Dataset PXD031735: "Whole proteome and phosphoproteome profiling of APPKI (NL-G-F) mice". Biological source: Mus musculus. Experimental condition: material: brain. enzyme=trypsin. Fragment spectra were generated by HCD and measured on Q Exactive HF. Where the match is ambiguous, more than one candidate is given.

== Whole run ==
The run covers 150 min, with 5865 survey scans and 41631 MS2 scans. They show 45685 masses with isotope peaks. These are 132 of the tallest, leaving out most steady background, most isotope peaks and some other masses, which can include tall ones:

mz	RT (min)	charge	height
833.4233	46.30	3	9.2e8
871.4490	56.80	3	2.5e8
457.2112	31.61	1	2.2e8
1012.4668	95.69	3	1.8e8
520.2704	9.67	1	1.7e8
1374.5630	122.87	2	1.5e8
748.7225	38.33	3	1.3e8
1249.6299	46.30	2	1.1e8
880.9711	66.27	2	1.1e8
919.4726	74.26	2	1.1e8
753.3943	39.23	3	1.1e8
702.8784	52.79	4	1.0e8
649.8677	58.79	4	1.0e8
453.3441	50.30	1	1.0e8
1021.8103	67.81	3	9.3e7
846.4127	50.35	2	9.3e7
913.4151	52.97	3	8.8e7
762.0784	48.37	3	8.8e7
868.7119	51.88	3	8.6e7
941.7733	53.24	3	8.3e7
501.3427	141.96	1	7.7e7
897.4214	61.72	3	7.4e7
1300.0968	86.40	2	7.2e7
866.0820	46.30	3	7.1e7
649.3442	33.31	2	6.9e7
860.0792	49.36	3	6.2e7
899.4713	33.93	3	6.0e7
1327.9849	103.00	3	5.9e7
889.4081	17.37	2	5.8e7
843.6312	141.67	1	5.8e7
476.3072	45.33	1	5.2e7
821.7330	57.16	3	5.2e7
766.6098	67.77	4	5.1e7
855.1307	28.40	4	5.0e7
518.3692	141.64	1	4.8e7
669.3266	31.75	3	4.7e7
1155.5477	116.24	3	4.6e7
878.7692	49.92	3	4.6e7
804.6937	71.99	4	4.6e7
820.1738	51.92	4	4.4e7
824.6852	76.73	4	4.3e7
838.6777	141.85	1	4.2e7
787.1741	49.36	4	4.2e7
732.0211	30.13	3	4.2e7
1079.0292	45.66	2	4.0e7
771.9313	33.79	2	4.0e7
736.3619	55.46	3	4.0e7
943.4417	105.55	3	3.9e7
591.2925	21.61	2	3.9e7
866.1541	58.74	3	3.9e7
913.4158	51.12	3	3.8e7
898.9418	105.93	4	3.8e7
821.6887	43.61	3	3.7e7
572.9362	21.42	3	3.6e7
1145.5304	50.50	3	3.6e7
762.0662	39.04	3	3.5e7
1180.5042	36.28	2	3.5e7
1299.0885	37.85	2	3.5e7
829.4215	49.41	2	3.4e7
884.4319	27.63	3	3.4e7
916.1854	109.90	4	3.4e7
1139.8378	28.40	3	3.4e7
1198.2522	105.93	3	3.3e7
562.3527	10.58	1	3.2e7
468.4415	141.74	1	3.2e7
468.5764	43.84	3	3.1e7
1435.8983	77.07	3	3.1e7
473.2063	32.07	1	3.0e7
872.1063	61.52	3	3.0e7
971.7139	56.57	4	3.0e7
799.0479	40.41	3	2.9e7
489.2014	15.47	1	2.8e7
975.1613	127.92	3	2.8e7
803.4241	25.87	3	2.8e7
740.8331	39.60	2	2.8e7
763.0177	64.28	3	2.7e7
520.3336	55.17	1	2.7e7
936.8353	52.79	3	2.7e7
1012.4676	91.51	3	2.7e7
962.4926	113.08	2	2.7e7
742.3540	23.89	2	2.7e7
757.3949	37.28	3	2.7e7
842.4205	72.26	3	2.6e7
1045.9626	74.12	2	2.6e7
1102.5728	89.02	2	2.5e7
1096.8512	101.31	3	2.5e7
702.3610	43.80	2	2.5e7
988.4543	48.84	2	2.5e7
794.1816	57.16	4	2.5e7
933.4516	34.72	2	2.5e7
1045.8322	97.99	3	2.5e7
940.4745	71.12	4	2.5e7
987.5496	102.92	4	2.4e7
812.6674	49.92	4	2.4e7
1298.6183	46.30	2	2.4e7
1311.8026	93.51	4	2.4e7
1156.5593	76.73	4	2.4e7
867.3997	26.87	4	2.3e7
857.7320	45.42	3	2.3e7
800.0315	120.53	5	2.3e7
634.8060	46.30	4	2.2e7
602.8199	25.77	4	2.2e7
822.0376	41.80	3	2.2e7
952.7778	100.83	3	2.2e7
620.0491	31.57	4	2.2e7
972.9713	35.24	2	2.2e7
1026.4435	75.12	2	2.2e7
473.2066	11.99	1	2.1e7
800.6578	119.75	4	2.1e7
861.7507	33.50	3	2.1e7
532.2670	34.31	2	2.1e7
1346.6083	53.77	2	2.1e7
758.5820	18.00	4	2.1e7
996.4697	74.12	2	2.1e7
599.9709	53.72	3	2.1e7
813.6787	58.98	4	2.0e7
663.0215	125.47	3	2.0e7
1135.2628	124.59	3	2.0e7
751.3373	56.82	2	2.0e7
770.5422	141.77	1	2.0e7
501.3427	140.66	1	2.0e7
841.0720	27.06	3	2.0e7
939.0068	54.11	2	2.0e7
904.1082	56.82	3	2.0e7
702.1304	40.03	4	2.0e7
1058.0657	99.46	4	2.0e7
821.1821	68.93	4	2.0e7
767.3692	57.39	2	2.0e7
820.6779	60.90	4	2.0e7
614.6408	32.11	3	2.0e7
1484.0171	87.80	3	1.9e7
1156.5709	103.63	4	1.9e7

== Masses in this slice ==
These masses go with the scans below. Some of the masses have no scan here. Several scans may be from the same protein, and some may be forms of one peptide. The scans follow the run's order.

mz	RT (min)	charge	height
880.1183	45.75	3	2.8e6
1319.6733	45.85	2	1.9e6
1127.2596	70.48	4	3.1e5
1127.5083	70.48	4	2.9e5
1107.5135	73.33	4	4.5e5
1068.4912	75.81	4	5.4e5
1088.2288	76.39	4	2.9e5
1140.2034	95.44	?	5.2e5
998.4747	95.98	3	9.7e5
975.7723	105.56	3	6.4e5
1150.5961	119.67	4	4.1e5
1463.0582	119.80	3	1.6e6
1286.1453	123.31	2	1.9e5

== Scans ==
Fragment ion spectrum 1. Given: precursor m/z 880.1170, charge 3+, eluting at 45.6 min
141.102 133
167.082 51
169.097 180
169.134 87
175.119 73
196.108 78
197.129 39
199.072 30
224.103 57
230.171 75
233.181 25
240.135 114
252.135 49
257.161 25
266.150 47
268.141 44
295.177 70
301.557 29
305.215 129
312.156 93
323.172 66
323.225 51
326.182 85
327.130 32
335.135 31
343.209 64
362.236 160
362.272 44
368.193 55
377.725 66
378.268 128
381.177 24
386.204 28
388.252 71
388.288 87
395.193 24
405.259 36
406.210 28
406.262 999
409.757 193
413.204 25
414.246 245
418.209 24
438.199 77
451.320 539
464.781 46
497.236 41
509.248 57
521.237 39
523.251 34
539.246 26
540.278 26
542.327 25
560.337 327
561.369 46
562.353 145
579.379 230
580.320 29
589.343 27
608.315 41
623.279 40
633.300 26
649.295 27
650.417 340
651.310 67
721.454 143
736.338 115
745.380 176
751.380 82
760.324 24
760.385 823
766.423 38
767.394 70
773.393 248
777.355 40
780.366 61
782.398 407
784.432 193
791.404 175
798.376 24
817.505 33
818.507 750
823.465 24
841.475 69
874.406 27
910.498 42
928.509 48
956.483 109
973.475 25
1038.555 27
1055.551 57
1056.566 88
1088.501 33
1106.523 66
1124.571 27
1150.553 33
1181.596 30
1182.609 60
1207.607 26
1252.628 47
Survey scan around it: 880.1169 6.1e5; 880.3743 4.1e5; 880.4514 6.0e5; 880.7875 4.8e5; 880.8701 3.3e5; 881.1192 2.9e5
Putative peptide: (tmtpro)-TPGPPSSQGS(ph)PVDTQPAAQK(tmtpro)
ID confidence: 90%
Alternatives: (tmtpro)-TPGPPSSQGSPVDT(ph)QPAAQK(tmtpro), 5%
The site of the modification is ambiguous.
Source protein: Synaptojanin-1 (Synj1, Q8CHC4)
Annotated peaks for the first candidate: int(PAA) at 240.135, int(PGP) at 252.135, cleaved tag at 305.215, int(PVD) at 312.156, int(QPAA) at 368.193, a1 at 378.268, b1 at 406.262, y5 2+ at 409.757, int(PVDT) at 413.204, y1 at 451.320, int(PPSSQ) at 497.236, int(PGPPSS) at 523.251, b3-H2O at 542.327, b3 at 560.337, y2-H2O at 561.369, y2-NH3 at 562.353, y2 at 579.379, y3 at 650.417, y4 at 721.454, y5 at 818.507, b6-H2O at 823.465, b6 at 841.475, b7-H2O at 910.498, b7 at 928.509, b8-H2O at 1038.555, b8 at 1056.566, b10-H3PO4 at 1182.609

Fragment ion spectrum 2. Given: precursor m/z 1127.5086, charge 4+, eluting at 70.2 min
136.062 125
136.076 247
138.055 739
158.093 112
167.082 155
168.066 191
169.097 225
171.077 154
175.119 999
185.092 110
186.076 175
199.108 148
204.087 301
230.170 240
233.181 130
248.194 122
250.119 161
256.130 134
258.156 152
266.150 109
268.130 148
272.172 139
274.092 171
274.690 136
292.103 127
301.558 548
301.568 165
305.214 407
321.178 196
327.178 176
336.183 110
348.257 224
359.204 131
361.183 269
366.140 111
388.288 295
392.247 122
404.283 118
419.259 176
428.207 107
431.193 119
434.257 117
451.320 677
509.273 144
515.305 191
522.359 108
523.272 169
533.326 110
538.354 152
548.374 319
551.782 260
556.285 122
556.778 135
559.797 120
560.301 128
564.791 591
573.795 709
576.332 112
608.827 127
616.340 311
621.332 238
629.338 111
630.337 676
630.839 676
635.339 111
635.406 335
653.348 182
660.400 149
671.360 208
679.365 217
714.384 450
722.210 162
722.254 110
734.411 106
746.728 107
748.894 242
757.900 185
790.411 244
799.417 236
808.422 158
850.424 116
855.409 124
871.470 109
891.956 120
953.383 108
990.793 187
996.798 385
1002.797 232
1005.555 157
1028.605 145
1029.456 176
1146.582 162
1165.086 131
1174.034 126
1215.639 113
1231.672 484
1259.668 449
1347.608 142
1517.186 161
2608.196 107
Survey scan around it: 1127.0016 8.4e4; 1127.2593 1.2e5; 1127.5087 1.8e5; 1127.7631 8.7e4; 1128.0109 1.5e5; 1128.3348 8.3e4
Putative peptide: (tmtpro)-SRGEHSSTLPASTPSYTSGTSPTSLSSLEEDS(ph)DS(ph)SPSRR picked at isotope +2
ID confidence: 25%
Alternatives: (tmtpro)-SRGEHSSTLPASTPS(ph)YTSGTSPTSLSSLEEDSDSS(ph)PSRR picked at isotope +2, 15%; (tmtpro)-SRGEHSSTLPAST(ph)PSYTSGTSPTSLSSLEEDSDS(ph)SPSRR picked at isotope +2, 10%; (tmtpro)-SRGEHSSTLPASTPSYTSGTS(ph)PTSLSSLEEDSDS(ph)SPSRR picked at isotope +2, 10%
The site of the modification is ambiguous.
Source protein: Protein bassoon (Bsn, O88737), if the peptide is right
Annotated peaks for the first candidate: imm(Y) at 136.076, y1-NH3 at 158.093, y1 at 175.119, int(PAS) at 256.130, y4 2+ at 258.156, cleaved tag at 305.214, y6-H3PO4 2+ at 336.183, b1 at 392.247, y4 at 515.305, b7 2+ at 523.272, b8-H2O 2+ at 564.791, b8 2+ at 573.795, b9-H2O 2+ at 621.332, b9 2+ at 630.337, b9 2+ M+1 at 630.839, y6-H3PO4 at 671.360, b11 2+ at 714.384, b4 at 734.411, b12-H2O 2+ at 748.894, b12 2+ at 757.900, b13-H2O 2+ at 799.417, b13 2+ at 808.422, b5 at 871.470, b15-NH3 2+ at 891.956, y8-H3PO4 at 953.383, b8 at 1146.582, a9 at 1231.672, b9 at 1259.668

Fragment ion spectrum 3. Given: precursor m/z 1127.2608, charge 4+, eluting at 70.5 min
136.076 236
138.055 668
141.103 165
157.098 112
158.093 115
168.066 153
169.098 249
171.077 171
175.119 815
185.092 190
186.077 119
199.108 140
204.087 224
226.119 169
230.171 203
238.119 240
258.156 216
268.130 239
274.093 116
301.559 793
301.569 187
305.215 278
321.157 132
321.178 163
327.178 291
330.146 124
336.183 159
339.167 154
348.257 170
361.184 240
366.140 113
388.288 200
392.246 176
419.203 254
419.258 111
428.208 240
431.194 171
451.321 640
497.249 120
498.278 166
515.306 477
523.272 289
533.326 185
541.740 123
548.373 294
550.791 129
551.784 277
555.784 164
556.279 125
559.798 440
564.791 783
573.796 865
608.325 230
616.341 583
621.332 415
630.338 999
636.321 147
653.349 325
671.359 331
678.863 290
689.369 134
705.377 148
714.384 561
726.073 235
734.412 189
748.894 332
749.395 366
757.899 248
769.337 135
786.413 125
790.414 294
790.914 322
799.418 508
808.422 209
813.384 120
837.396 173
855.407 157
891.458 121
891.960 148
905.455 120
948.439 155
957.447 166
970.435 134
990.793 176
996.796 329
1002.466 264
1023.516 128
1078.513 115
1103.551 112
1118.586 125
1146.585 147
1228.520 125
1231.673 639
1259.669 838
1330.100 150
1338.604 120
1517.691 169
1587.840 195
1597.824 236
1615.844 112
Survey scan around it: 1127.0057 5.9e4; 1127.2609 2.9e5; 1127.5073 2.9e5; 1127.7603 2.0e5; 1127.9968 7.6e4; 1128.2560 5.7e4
Putative peptide: (tmtpro)-SRGEHSSTLPASTPS(ph)YTSGTSPTSLSSLEEDSDS(ph)SPSRR picked at isotope +1
ID confidence: 25%
Alternatives: (tmtpro)-SRGEHSSTLPASTPSYTS(ph)GTSPTSLSSLEEDSDSS(ph)PSRR picked at isotope +1, 20%; (tmtpro)-SRGEHSSTLPAST(ph)PSYTSGTSPTSLSSLEEDSDS(ph)SPSRR picked at isotope +1, 15%; (tmtpro)-SRGEHSSTLPASTPSYTSGTS(ph)PTSLSSLEEDSDS(ph)SPSRR picked at isotope +1, 5%
The site of the modification is ambiguous.
Source protein: Protein bassoon (Bsn, O88737), if the peptide is right
Annotated peaks for the first candidate: imm(Y) at 136.076, int(PA-CO) at 141.103, int(SP-CO) at 157.098, y1-NH3 at 158.093, int(PA) at 169.098, y1 at 175.119, int(SP) at 185.092, int(TP) at 199.108, y4 2+ at 258.156, cleaved tag at 305.215, y6-H3PO4 2+ at 336.183, b1 at 392.246, y4-NH3 at 498.278, y4 at 515.306, b7 2+ at 523.272, b8-H2O 2+ at 564.791, b8 2+ at 573.796, b9-H2O 2+ at 621.332, b9 2+ at 630.338, y6-H3PO4 at 671.359, b10 2+ at 678.863, b11-H2O 2+ at 705.377, b11 2+ at 714.384, b4 at 734.412, b12-H2O 2+ at 748.894, b12-H2O 2+ M+1 at 749.395, b12 2+ at 757.899, y6 at 769.337, b13-H2O 2+ at 799.418, b13 2+ at 808.422, b15-H3PO4 2+ at 891.458, b15-H3PO4 2+ M+1 at 891.960, b17-H3PO4 2+ at 1023.516, a8 at 1118.586, b8 at 1146.585, a9 at 1231.673, b9 at 1259.669, a13 at 1587.840, b13-H2O at 1597.824, b13 at 1615.844

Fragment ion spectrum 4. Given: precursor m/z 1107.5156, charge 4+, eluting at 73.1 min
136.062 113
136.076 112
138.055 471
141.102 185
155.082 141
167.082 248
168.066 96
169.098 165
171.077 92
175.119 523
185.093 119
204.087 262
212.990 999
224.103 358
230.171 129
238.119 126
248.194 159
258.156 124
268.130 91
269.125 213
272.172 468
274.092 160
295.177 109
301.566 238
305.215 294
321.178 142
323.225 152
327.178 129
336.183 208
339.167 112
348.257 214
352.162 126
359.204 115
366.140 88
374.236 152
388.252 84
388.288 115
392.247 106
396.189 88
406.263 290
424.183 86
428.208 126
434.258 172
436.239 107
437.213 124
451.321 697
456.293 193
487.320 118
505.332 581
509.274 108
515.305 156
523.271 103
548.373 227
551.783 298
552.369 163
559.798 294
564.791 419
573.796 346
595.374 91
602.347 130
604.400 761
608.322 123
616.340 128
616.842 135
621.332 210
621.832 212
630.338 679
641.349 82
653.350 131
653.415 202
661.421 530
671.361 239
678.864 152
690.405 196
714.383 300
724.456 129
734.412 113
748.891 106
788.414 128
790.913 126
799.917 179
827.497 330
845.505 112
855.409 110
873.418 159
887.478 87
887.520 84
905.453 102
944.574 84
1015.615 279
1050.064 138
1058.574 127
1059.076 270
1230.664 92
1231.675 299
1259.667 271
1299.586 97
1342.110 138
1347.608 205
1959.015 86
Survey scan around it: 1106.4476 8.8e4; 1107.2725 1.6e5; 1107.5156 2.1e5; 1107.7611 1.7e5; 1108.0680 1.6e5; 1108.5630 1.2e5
Putative peptide: (tmtpro)-SRGEHSSTLPASTPSYTSGTSPTSLSSLEEDSDSS(ph)PSRR picked at isotope +2
ID confidence: 65%
Alternatives: (tmtpro)-SRGEHSSTLPASTPSYTSGTSPTSLSSLEEDSDS(ph)SPSRR picked at isotope +2, 20%
The site of the modification is ambiguous.
Source protein: Protein bassoon (Bsn, O88737)
Annotated peaks for the first candidate: imm(Y) at 136.076, y1 at 175.119, y4 2+ at 258.156, cleaved tag at 305.215, y6-H3PO4 2+ at 336.183, b1 at 392.247, b5 2+ at 436.239, y8-H3PO4 2+ at 437.213, y4 at 515.305, b7 2+ at 523.271, b8-H2O 2+ at 564.791, b8 2+ at 573.796, b9-H2O 2+ at 621.332, b9-H2O 2+ M+1 at 621.832, b9 2+ at 630.338, y6-H3PO4 at 671.361, b10 2+ at 678.864, b11 2+ at 714.383, b4 at 734.412, b12-H2O 2+ at 748.891, y8-H3PO4 at 873.418, a9 at 1231.675, b9 at 1259.667

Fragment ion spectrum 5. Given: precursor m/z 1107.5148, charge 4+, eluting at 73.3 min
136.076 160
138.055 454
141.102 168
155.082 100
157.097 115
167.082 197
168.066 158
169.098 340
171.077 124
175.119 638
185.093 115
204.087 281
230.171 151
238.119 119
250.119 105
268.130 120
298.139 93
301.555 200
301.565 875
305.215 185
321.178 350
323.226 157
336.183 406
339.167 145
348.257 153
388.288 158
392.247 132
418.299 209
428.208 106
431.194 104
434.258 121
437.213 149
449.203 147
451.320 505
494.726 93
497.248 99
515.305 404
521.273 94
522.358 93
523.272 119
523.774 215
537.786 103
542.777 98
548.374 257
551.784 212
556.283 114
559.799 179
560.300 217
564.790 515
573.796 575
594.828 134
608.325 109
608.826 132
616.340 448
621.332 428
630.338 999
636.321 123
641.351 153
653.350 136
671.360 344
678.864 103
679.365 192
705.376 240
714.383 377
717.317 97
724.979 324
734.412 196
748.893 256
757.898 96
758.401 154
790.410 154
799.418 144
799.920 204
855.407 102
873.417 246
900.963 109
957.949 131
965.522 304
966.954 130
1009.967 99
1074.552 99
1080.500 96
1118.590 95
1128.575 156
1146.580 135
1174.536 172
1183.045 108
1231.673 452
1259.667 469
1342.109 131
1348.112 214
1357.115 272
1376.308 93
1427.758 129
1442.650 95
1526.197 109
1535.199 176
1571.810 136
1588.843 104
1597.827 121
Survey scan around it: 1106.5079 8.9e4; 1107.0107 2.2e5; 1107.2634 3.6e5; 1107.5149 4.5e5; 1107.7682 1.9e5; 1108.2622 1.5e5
Putative peptide: (tmtpro)-SRGEHSSTLPASTPSYTSGTSPTSLSSLEEDSDSS(ph)PSRR picked at isotope +2
ID confidence: 75%
Alternatives: (tmtpro)-SRGEHSSTLPASTPSYTSGTSPTSLSSLEEDSDS(ph)SPSRR picked at isotope +2, 10%
The site of the modification is ambiguous.
Source protein: Protein bassoon (Bsn, O88737)
Annotated peaks for the first candidate: imm(Y) at 136.076, y1 at 175.119, cleaved tag at 305.215, y6-H3PO4 2+ at 336.183, b1 at 392.247, y8-H3PO4 2+ at 437.213, int(TPSY) at 449.203, y9-H3PO4 2+ at 494.726, y4 at 515.305, b7 2+ at 523.272, b7 2+ M+1 at 523.774, b8-H2O 2+ at 564.790, b8 2+ at 573.796, b9-H2O 2+ at 621.332, b9 2+ at 630.338, y6-H3PO4 at 671.360, b10 2+ at 678.864, b10 2+ M+1 at 679.365, b11-H2O 2+ at 705.376, b11 2+ at 714.383, b4 at 734.412, b12-H2O 2+ at 748.893, b12 2+ at 757.898, b12 2+ M+1 at 758.401, b13-H2O 2+ at 799.418, b13-H2O 2+ M+1 at 799.920, y8-H3PO4 at 873.417, y19-H3PO4 2+ at 1009.967, a8 at 1118.590, b8-H2O at 1128.575, b8 at 1146.580, y23-H3PO4 2+ at 1183.045, a9 at 1231.673, b9 at 1259.667, b11 at 1427.758, b13-H2O at 1597.827

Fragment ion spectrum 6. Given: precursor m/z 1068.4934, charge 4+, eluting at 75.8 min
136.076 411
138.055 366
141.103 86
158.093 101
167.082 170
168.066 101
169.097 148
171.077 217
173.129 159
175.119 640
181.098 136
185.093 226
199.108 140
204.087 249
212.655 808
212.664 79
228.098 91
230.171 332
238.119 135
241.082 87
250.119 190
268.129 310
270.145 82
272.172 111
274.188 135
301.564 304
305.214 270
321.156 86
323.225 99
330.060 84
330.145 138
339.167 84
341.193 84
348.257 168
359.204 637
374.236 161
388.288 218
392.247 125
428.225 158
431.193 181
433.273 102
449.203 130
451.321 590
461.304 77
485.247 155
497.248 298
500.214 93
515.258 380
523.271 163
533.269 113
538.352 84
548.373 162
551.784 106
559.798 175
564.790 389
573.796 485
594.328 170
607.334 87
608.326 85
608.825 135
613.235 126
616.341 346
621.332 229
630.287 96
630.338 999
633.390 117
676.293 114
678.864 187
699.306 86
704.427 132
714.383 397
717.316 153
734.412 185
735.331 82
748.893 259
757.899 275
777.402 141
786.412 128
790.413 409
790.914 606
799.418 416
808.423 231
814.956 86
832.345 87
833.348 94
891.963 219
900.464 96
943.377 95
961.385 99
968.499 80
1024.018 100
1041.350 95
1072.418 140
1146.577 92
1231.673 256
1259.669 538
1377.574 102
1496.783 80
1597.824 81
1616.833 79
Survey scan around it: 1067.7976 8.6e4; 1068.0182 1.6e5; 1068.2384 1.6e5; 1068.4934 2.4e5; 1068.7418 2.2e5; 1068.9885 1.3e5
Putative peptide: (tmtpro)-SRGEHSSTLPASTPSYTSGTSPTSLSSLEEDSDSS(ph)PSR picked at isotope +2
ID confidence: 90%
Source protein: Protein bassoon (Bsn, O88737)
Annotated peaks: imm(Y) at 136.076, int(PA-CO) at 141.103, y1-NH3 at 158.093, int(PS-H2O) at 167.082, int(PA) at 169.097, y1 at 175.119, int(TP-H2O) at 181.098, int(PS) at 185.093, int(TP) at 199.108, cleaved tag at 305.214, y3-H2O at 341.193, y3 at 359.204, b1 at 392.247, y4-H3PO4 at 428.225, int(TPSY) at 449.203, y5-H3PO4 at 515.258, b7 2+ at 523.271, b8-H2O 2+ at 564.790, b8 2+ at 573.796, y5 at 613.235, b9-H2O 2+ at 621.332, y6-H3PO4 at 630.287, b9 2+ at 630.338, b10 2+ at 678.864, b11 2+ at 714.383, y7-H3PO4 at 717.316, b4 at 734.412, b12-H2O 2+ at 748.893, b12 2+ at 757.899, b13-H2O 2+ at 799.418, b13 2+ at 808.423, y8-H3PO4 at 832.345, y8-H3PO4 M+1 at 833.348, b15 2+ at 900.464, y9-H3PO4 at 961.385, y9-H2O at 1041.350, b8 at 1146.577, a9 at 1231.673, b9 at 1259.669, y13-H3PO4 at 1377.574, b12-H2O at 1496.783, b13-H2O at 1597.824

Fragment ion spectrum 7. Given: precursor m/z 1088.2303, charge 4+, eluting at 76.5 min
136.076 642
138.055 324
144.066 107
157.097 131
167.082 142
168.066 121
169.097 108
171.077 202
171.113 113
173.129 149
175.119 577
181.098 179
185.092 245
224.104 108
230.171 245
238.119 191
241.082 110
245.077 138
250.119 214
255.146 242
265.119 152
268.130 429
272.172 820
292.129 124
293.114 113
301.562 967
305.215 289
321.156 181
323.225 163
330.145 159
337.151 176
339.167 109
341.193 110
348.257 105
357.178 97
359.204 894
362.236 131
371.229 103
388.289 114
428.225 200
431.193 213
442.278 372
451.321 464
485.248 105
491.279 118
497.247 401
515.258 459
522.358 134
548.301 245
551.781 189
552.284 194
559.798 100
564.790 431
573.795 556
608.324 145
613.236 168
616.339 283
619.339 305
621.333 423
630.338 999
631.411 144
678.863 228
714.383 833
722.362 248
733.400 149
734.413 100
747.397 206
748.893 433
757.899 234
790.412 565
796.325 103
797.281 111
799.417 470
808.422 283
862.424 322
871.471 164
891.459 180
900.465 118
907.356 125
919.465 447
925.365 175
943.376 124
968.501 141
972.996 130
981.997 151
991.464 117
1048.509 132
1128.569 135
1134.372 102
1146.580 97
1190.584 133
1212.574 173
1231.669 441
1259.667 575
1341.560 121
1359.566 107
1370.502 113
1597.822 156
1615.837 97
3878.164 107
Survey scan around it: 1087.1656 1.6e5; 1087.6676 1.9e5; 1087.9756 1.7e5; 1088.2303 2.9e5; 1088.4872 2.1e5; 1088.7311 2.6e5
Putative peptide: (tmtpro)-SRGEHSSTLPASTPSYTS(ph)GTSPTSLSSLEEDSDSS(ph)PSR picked at isotope +1
ID confidence: 50%
Alternatives: (tmtpro)-SRGEHSSTLPASTPSYT(ph)SGTSPTSLSSLEEDSDSS(ph)PSR picked at isotope +1, 30%
The site of the modification is ambiguous.
Source protein: Protein bassoon (Bsn, O88737)
Annotated peaks for the first candidate: imm(Y) at 136.076, int(PS-CO) at 157.097, int(PS-H2O) at 167.082, int(PA) at 169.097, y1 at 175.119, int(PS) at 185.092, int(ED) at 245.077, int(YT) at 265.119, cleaved tag at 305.215, y3-H2O at 341.193, int(PAST) at 357.178, y3 at 359.204, y4-H3PO4 at 428.225, y5-H3PO4 at 515.258, b8-H2O 2+ at 564.790, b8 2+ at 573.795, y5 at 613.236, b9-H2O 2+ at 621.333, b9 2+ at 630.338, b10 2+ at 678.863, b11 2+ at 714.383, b4 at 734.413, b12-H2O 2+ at 748.893, b12 2+ at 757.899, y7-H2O at 797.281, b13-H2O 2+ at 799.417, b13 2+ at 808.422, b5 at 871.471, b15-H2O 2+ at 891.459, b15 2+ at 900.465, b16-H2O 2+ at 972.996, b16 2+ at 981.997, b8-H2O at 1128.569, b8 at 1146.580, a9 at 1231.669, b9 at 1259.667, y12-H2O at 1370.502, b13-H2O at 1597.822, b13 at 1615.837

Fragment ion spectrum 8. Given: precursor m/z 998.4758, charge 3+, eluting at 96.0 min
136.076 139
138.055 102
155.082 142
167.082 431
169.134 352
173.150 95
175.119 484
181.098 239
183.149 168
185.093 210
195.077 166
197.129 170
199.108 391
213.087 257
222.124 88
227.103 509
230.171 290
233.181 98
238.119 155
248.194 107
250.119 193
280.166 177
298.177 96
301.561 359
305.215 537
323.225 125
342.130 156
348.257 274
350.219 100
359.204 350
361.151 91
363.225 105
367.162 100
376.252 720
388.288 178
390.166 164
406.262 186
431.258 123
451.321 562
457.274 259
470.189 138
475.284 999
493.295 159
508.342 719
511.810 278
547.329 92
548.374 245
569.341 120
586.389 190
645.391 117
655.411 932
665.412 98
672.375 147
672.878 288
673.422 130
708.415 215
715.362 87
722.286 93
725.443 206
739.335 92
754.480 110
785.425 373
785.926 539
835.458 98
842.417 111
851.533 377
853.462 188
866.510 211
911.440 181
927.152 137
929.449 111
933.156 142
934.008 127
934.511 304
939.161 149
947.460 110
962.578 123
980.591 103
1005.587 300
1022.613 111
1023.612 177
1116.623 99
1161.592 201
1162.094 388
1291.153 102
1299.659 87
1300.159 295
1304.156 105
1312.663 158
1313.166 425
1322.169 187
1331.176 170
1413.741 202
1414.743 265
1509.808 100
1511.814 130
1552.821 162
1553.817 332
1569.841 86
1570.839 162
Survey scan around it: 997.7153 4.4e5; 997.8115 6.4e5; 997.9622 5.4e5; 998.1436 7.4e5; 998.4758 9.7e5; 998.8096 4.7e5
Putative peptide: (tmtpro)-TS(ph)PC(cam)QS(ph)PTVPEYSAPSLPIRPSR picked at isotope +2
ID confidence: 75%
Alternatives: (tmtpro)-TSPC(cam)QS(ph)PT(ph)VPEYSAPSLPIRPSR picked at isotope +2, 10%
The site of the modification is ambiguous.
Source protein: Synaptojanin-1 (Synj1, Q8CHC4)
Annotated peaks for the first candidate: imm(Y) at 136.076, y1 at 175.119, cleaved tag at 305.215, y3 at 359.204, y6 2+ at 363.225, b1 at 406.262, b2-H3PO4 at 475.284, y9 2+ at 511.810, y10 2+ at 547.329, y12 2+ at 672.375, y12 2+ M+1 at 672.878, y6-NH3 at 708.415, y6 at 725.443, y14 2+ at 785.425, y14 2+ M+1 at 785.926, y17 2+ at 934.008, y17 2+ M+1 at 934.511, y9-NH3 at 1005.587, y9 at 1022.613, y9 M+1 at 1023.612, y14-NH3 at 1552.821, y14-NH3 M+1 at 1553.817, y14 at 1569.841, y14 M+1 at 1570.839

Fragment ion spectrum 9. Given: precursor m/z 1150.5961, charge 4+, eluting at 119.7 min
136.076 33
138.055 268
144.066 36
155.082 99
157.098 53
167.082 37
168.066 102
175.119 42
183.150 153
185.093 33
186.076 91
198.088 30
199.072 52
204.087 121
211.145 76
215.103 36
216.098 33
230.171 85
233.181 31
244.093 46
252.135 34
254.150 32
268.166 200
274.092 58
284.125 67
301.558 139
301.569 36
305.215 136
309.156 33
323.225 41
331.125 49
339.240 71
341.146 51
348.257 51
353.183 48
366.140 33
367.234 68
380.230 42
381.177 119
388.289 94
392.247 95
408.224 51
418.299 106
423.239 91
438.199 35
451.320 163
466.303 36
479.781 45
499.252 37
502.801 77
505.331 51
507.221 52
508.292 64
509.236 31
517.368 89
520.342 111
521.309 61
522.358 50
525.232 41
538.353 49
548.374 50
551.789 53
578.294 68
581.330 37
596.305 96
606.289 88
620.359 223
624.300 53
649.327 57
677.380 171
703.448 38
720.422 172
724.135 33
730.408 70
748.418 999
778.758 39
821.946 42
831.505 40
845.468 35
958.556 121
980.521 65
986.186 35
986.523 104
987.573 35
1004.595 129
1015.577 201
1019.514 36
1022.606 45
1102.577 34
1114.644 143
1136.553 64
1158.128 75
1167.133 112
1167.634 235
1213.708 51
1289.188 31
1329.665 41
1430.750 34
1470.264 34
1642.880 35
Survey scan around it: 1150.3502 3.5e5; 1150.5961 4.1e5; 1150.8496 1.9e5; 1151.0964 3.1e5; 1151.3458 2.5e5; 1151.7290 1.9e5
Putative peptide: (tmtpro)-SLDGAPIGVVDQSPPGEGSVPGPGVISYTTIQDGRRDS(ph)K(tmtpro) picked at isotope +2
ID confidence: 85%
Source protein: Band 4.1-like protein 2 (Epb41l2, O70318)
Annotated peaks: imm(Y) at 136.076, int(DGA) at 244.093, int(PPG) at 252.135, int(VPG) at 254.150, int(PIG) at 268.166, int(PGE) at 284.125, cleaved tag at 305.215, int(PGPG) at 309.156, int(DQS) at 331.125, int(DGAP) at 341.146, int(PIGV) at 367.234, int(PPGE) at 381.177, b1 at 392.247, int(PGPGV) at 408.224, int(PPGEG) at 438.199, y1 at 451.320, int(PIGVV) at 466.303, y6-H3PO4 2+ at 502.801, b2 at 505.331, y2-H3PO4 at 520.342, int(PGPGVI) at 521.309, int(PPGEGS) at 525.232, y6 2+ at 551.789, int(PIGVVD) at 581.330, b3 at 620.359, b4 at 677.380, a5 at 720.422, b5-H2O at 730.408, b5 at 748.418, b6 at 845.468, b7 at 958.556, y6-H3PO4 at 1004.595, b8 at 1015.577, y6 at 1102.577, b9 at 1114.644, y19-H3PO4 2+ at 1167.133, y19-H3PO4 2+ M+1 at 1167.634, b10 at 1213.708

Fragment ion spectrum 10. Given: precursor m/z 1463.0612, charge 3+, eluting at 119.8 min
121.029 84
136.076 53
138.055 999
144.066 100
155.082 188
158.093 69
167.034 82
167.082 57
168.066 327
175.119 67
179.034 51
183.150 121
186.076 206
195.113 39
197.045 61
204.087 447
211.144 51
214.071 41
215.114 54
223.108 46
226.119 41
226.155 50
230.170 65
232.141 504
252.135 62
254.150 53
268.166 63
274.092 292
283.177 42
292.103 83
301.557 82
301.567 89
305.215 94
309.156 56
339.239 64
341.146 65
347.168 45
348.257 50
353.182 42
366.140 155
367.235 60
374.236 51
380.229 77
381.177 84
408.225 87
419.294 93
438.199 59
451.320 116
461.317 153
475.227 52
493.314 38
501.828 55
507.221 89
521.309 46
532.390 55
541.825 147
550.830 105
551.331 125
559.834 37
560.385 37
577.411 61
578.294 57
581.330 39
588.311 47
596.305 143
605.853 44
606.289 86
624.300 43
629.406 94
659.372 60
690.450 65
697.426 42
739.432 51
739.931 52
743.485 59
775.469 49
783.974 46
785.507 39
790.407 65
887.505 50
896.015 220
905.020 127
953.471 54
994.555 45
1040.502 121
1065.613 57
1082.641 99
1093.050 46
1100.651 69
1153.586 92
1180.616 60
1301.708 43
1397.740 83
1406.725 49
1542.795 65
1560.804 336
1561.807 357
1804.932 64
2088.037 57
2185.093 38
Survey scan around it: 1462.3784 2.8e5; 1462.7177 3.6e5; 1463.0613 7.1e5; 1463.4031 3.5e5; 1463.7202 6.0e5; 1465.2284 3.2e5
Putative peptide: (tmtpro)-RVS(ph)RSLDGAPIGVVDQSPPGEGS(ph)VPGPGVISYTTIQDGR picked at isotope +2
ID confidence: 40%
Alternatives: (tmtpro)-RVS(ph)RSLDGAPIGVVDQS(ph)PPGEGSVPGPGVISYTTIQDGR picked at isotope +2, 40%; (tmtpro)-RVSRS(ph)LDGAPIGVVDQSPPGEGS(ph)VPGPGVISYTTIQDGR picked at isotope +2, 5%; (tmtpro)-RVSRS(ph)LDGAPIGVVDQS(ph)PPGEGSVPGPGVISYTTIQDGR picked at isotope +2, 5%
The site of the modification is ambiguous.
Source protein: Band 4.1-like protein 2 (Epb41l2, O70318)
Annotated peaks for the first candidate: imm(Y) at 136.076, y1-NH3 at 158.093, y1 at 175.119, y2-NH3 at 215.114, int(GAP) at 226.119, y2 at 232.141, int(PPG) at 252.135, int(VPG) at 254.150, int(PIG) at 268.166, cleaved tag at 305.215, int(PGPG) at 309.156, int(DGAP) at 341.146, y3 at 347.168, int(PIGV) at 367.235, int(PPGE) at 381.177, int(PGPGV) at 408.225, int(PPGEG) at 438.199, b1 at 461.317, y4 at 475.227, b6-H3PO4 2+ at 493.314, int(PGPGVI) at 521.309, a2 at 532.390, b7-H3PO4 2+ at 550.830, b7-H3PO4 2+ M+1 at 551.331, b2 at 560.385, int(PIGVVD) at 581.330, y5 at 588.311, b3-H3PO4 at 629.406, b4-H3PO4 at 785.507, y7 at 790.407, b15-H3PO4 2+ at 905.020, y8 at 953.471, y9 at 1040.502, b7-H3PO4 at 1100.651, y10 at 1153.586, b7-H2O at 1180.616, y13 at 1406.725, y15-H2O at 1542.795, y15 at 1560.804, y15 M+1 at 1561.807

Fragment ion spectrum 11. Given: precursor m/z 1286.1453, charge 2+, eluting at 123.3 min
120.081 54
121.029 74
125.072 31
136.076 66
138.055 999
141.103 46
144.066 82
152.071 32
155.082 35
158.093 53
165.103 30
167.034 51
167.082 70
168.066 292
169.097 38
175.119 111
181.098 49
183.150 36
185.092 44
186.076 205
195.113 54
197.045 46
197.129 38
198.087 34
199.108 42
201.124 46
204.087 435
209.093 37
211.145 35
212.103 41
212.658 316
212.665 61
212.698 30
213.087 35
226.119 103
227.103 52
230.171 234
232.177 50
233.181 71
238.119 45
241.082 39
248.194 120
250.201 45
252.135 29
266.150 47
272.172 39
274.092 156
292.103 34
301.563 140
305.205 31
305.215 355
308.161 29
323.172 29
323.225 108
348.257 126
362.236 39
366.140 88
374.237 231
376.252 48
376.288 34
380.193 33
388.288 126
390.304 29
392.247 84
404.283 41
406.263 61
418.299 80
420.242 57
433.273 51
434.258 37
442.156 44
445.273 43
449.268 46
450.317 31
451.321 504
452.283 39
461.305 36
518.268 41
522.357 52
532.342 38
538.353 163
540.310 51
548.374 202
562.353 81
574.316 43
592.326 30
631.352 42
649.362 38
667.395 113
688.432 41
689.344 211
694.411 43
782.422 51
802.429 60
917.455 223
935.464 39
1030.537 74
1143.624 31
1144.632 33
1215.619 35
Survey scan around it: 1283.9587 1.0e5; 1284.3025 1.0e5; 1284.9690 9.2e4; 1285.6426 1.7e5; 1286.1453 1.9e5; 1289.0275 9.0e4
Putative peptide: (tmtpro)-S(ph)AEDLDLLNASFQDESK(tmtpro) picked at isotope +1
ID confidence: 55%
Source protein: Synaptojanin-1 (Synj1, Q8CHC4), if the peptide is right
Annotated peaks: imm(F) at 120.081, cleaved tag at 305.215, b2-H3PO4 at 445.273, y1 at 451.321, y2 at 538.353, b3-H3PO4 at 574.316, y3 at 667.395, b4-H3PO4 at 689.344, y4 at 782.422, b5-H3PO4 at 802.429, b6-H3PO4 at 917.455, b7-H3PO4 at 1030.537, b8-H3PO4 at 1143.624, b8-H3PO4 M+1 at 1144.632, y8 at 1215.619

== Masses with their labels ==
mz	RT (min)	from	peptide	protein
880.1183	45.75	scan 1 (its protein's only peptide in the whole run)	(tmtpro)-TPGPPSSQGS(ph)PVDTQPAAQK(tmtpro) (site uncertain)	Synj1 (rests on one peptide)
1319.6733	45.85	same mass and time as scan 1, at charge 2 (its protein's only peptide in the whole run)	(tmtpro)-TPGPPSSQGS(ph)PVDTQPAAQK(tmtpro) (site uncertain)	Synj1 (rests on one peptide)
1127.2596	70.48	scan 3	(tmtpro)-SRGEHSSTLPASTPS(ph)YTSGTSPTSLSSLEEDSDS(ph)SPSRR picked at isotope +1 (only a guess)	Bsn, if the peptide is right
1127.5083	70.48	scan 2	(tmtpro)-SRGEHSSTLPASTPSYTSGTSPTSLSSLEEDS(ph)DS(ph)SPSRR picked at isotope +2 (only a guess)	Bsn, if the peptide is right
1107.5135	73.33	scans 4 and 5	(tmtpro)-SRGEHSSTLPASTPSYTSGTSPTSLSSLEEDSDSS(ph)PSRR picked at isotope +2 (site uncertain)	Bsn
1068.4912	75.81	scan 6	(tmtpro)-SRGEHSSTLPASTPSYTSGTSPTSLSSLEEDSDSS(ph)PSR picked at isotope +2	Bsn
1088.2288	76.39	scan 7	(tmtpro)-SRGEHSSTLPASTPSYTS(ph)GTSPTSLSSLEEDSDSS(ph)PSR picked at isotope +1 (site uncertain)	Bsn
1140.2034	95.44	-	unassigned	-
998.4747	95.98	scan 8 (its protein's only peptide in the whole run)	(tmtpro)-TS(ph)PC(cam)QS(ph)PTVPEYSAPSLPIRPSR picked at isotope +2 (site uncertain)	Synj1 (rests on one peptide)
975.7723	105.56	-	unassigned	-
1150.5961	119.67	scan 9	(tmtpro)-SLDGAPIGVVDQSPPGEGSVPGPGVISYTTIQDGRRDS(ph)K(tmtpro) picked at isotope +2	Epb41l2
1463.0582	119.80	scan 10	(tmtpro)-RVS(ph)RSLDGAPIGVVDQSPPGEGS(ph)VPGPGVISYTTIQDGR picked at isotope +2 (site uncertain)	Epb41l2
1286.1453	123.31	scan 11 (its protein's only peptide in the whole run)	(tmtpro)-S(ph)AEDLDLLNASFQDESK(tmtpro) picked at isotope +1 (uncertain)	Synj1, if the peptide is right (rests on one peptide)

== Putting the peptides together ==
- Scans 1 and 8: 2 peptides of Synaptojanin-1 (Synj1, Q8CHC4). These scans cover residues 1048-1070 and 1075-1094 of its 1574 residues. Scan 11 may belong here too.
- Scans 4, 5, 6 and 7: 2 peptides of Protein bassoon (Bsn, O88737). These scans cover residues 985-1023 of its 3942 residues. Scans 2 and 3 may belong here too.
- Scans 9 and 10: 2 peptides of Band 4.1-like protein 2 (Epb41l2, O70318). These scans cover residues 539-581 of its 988 residues.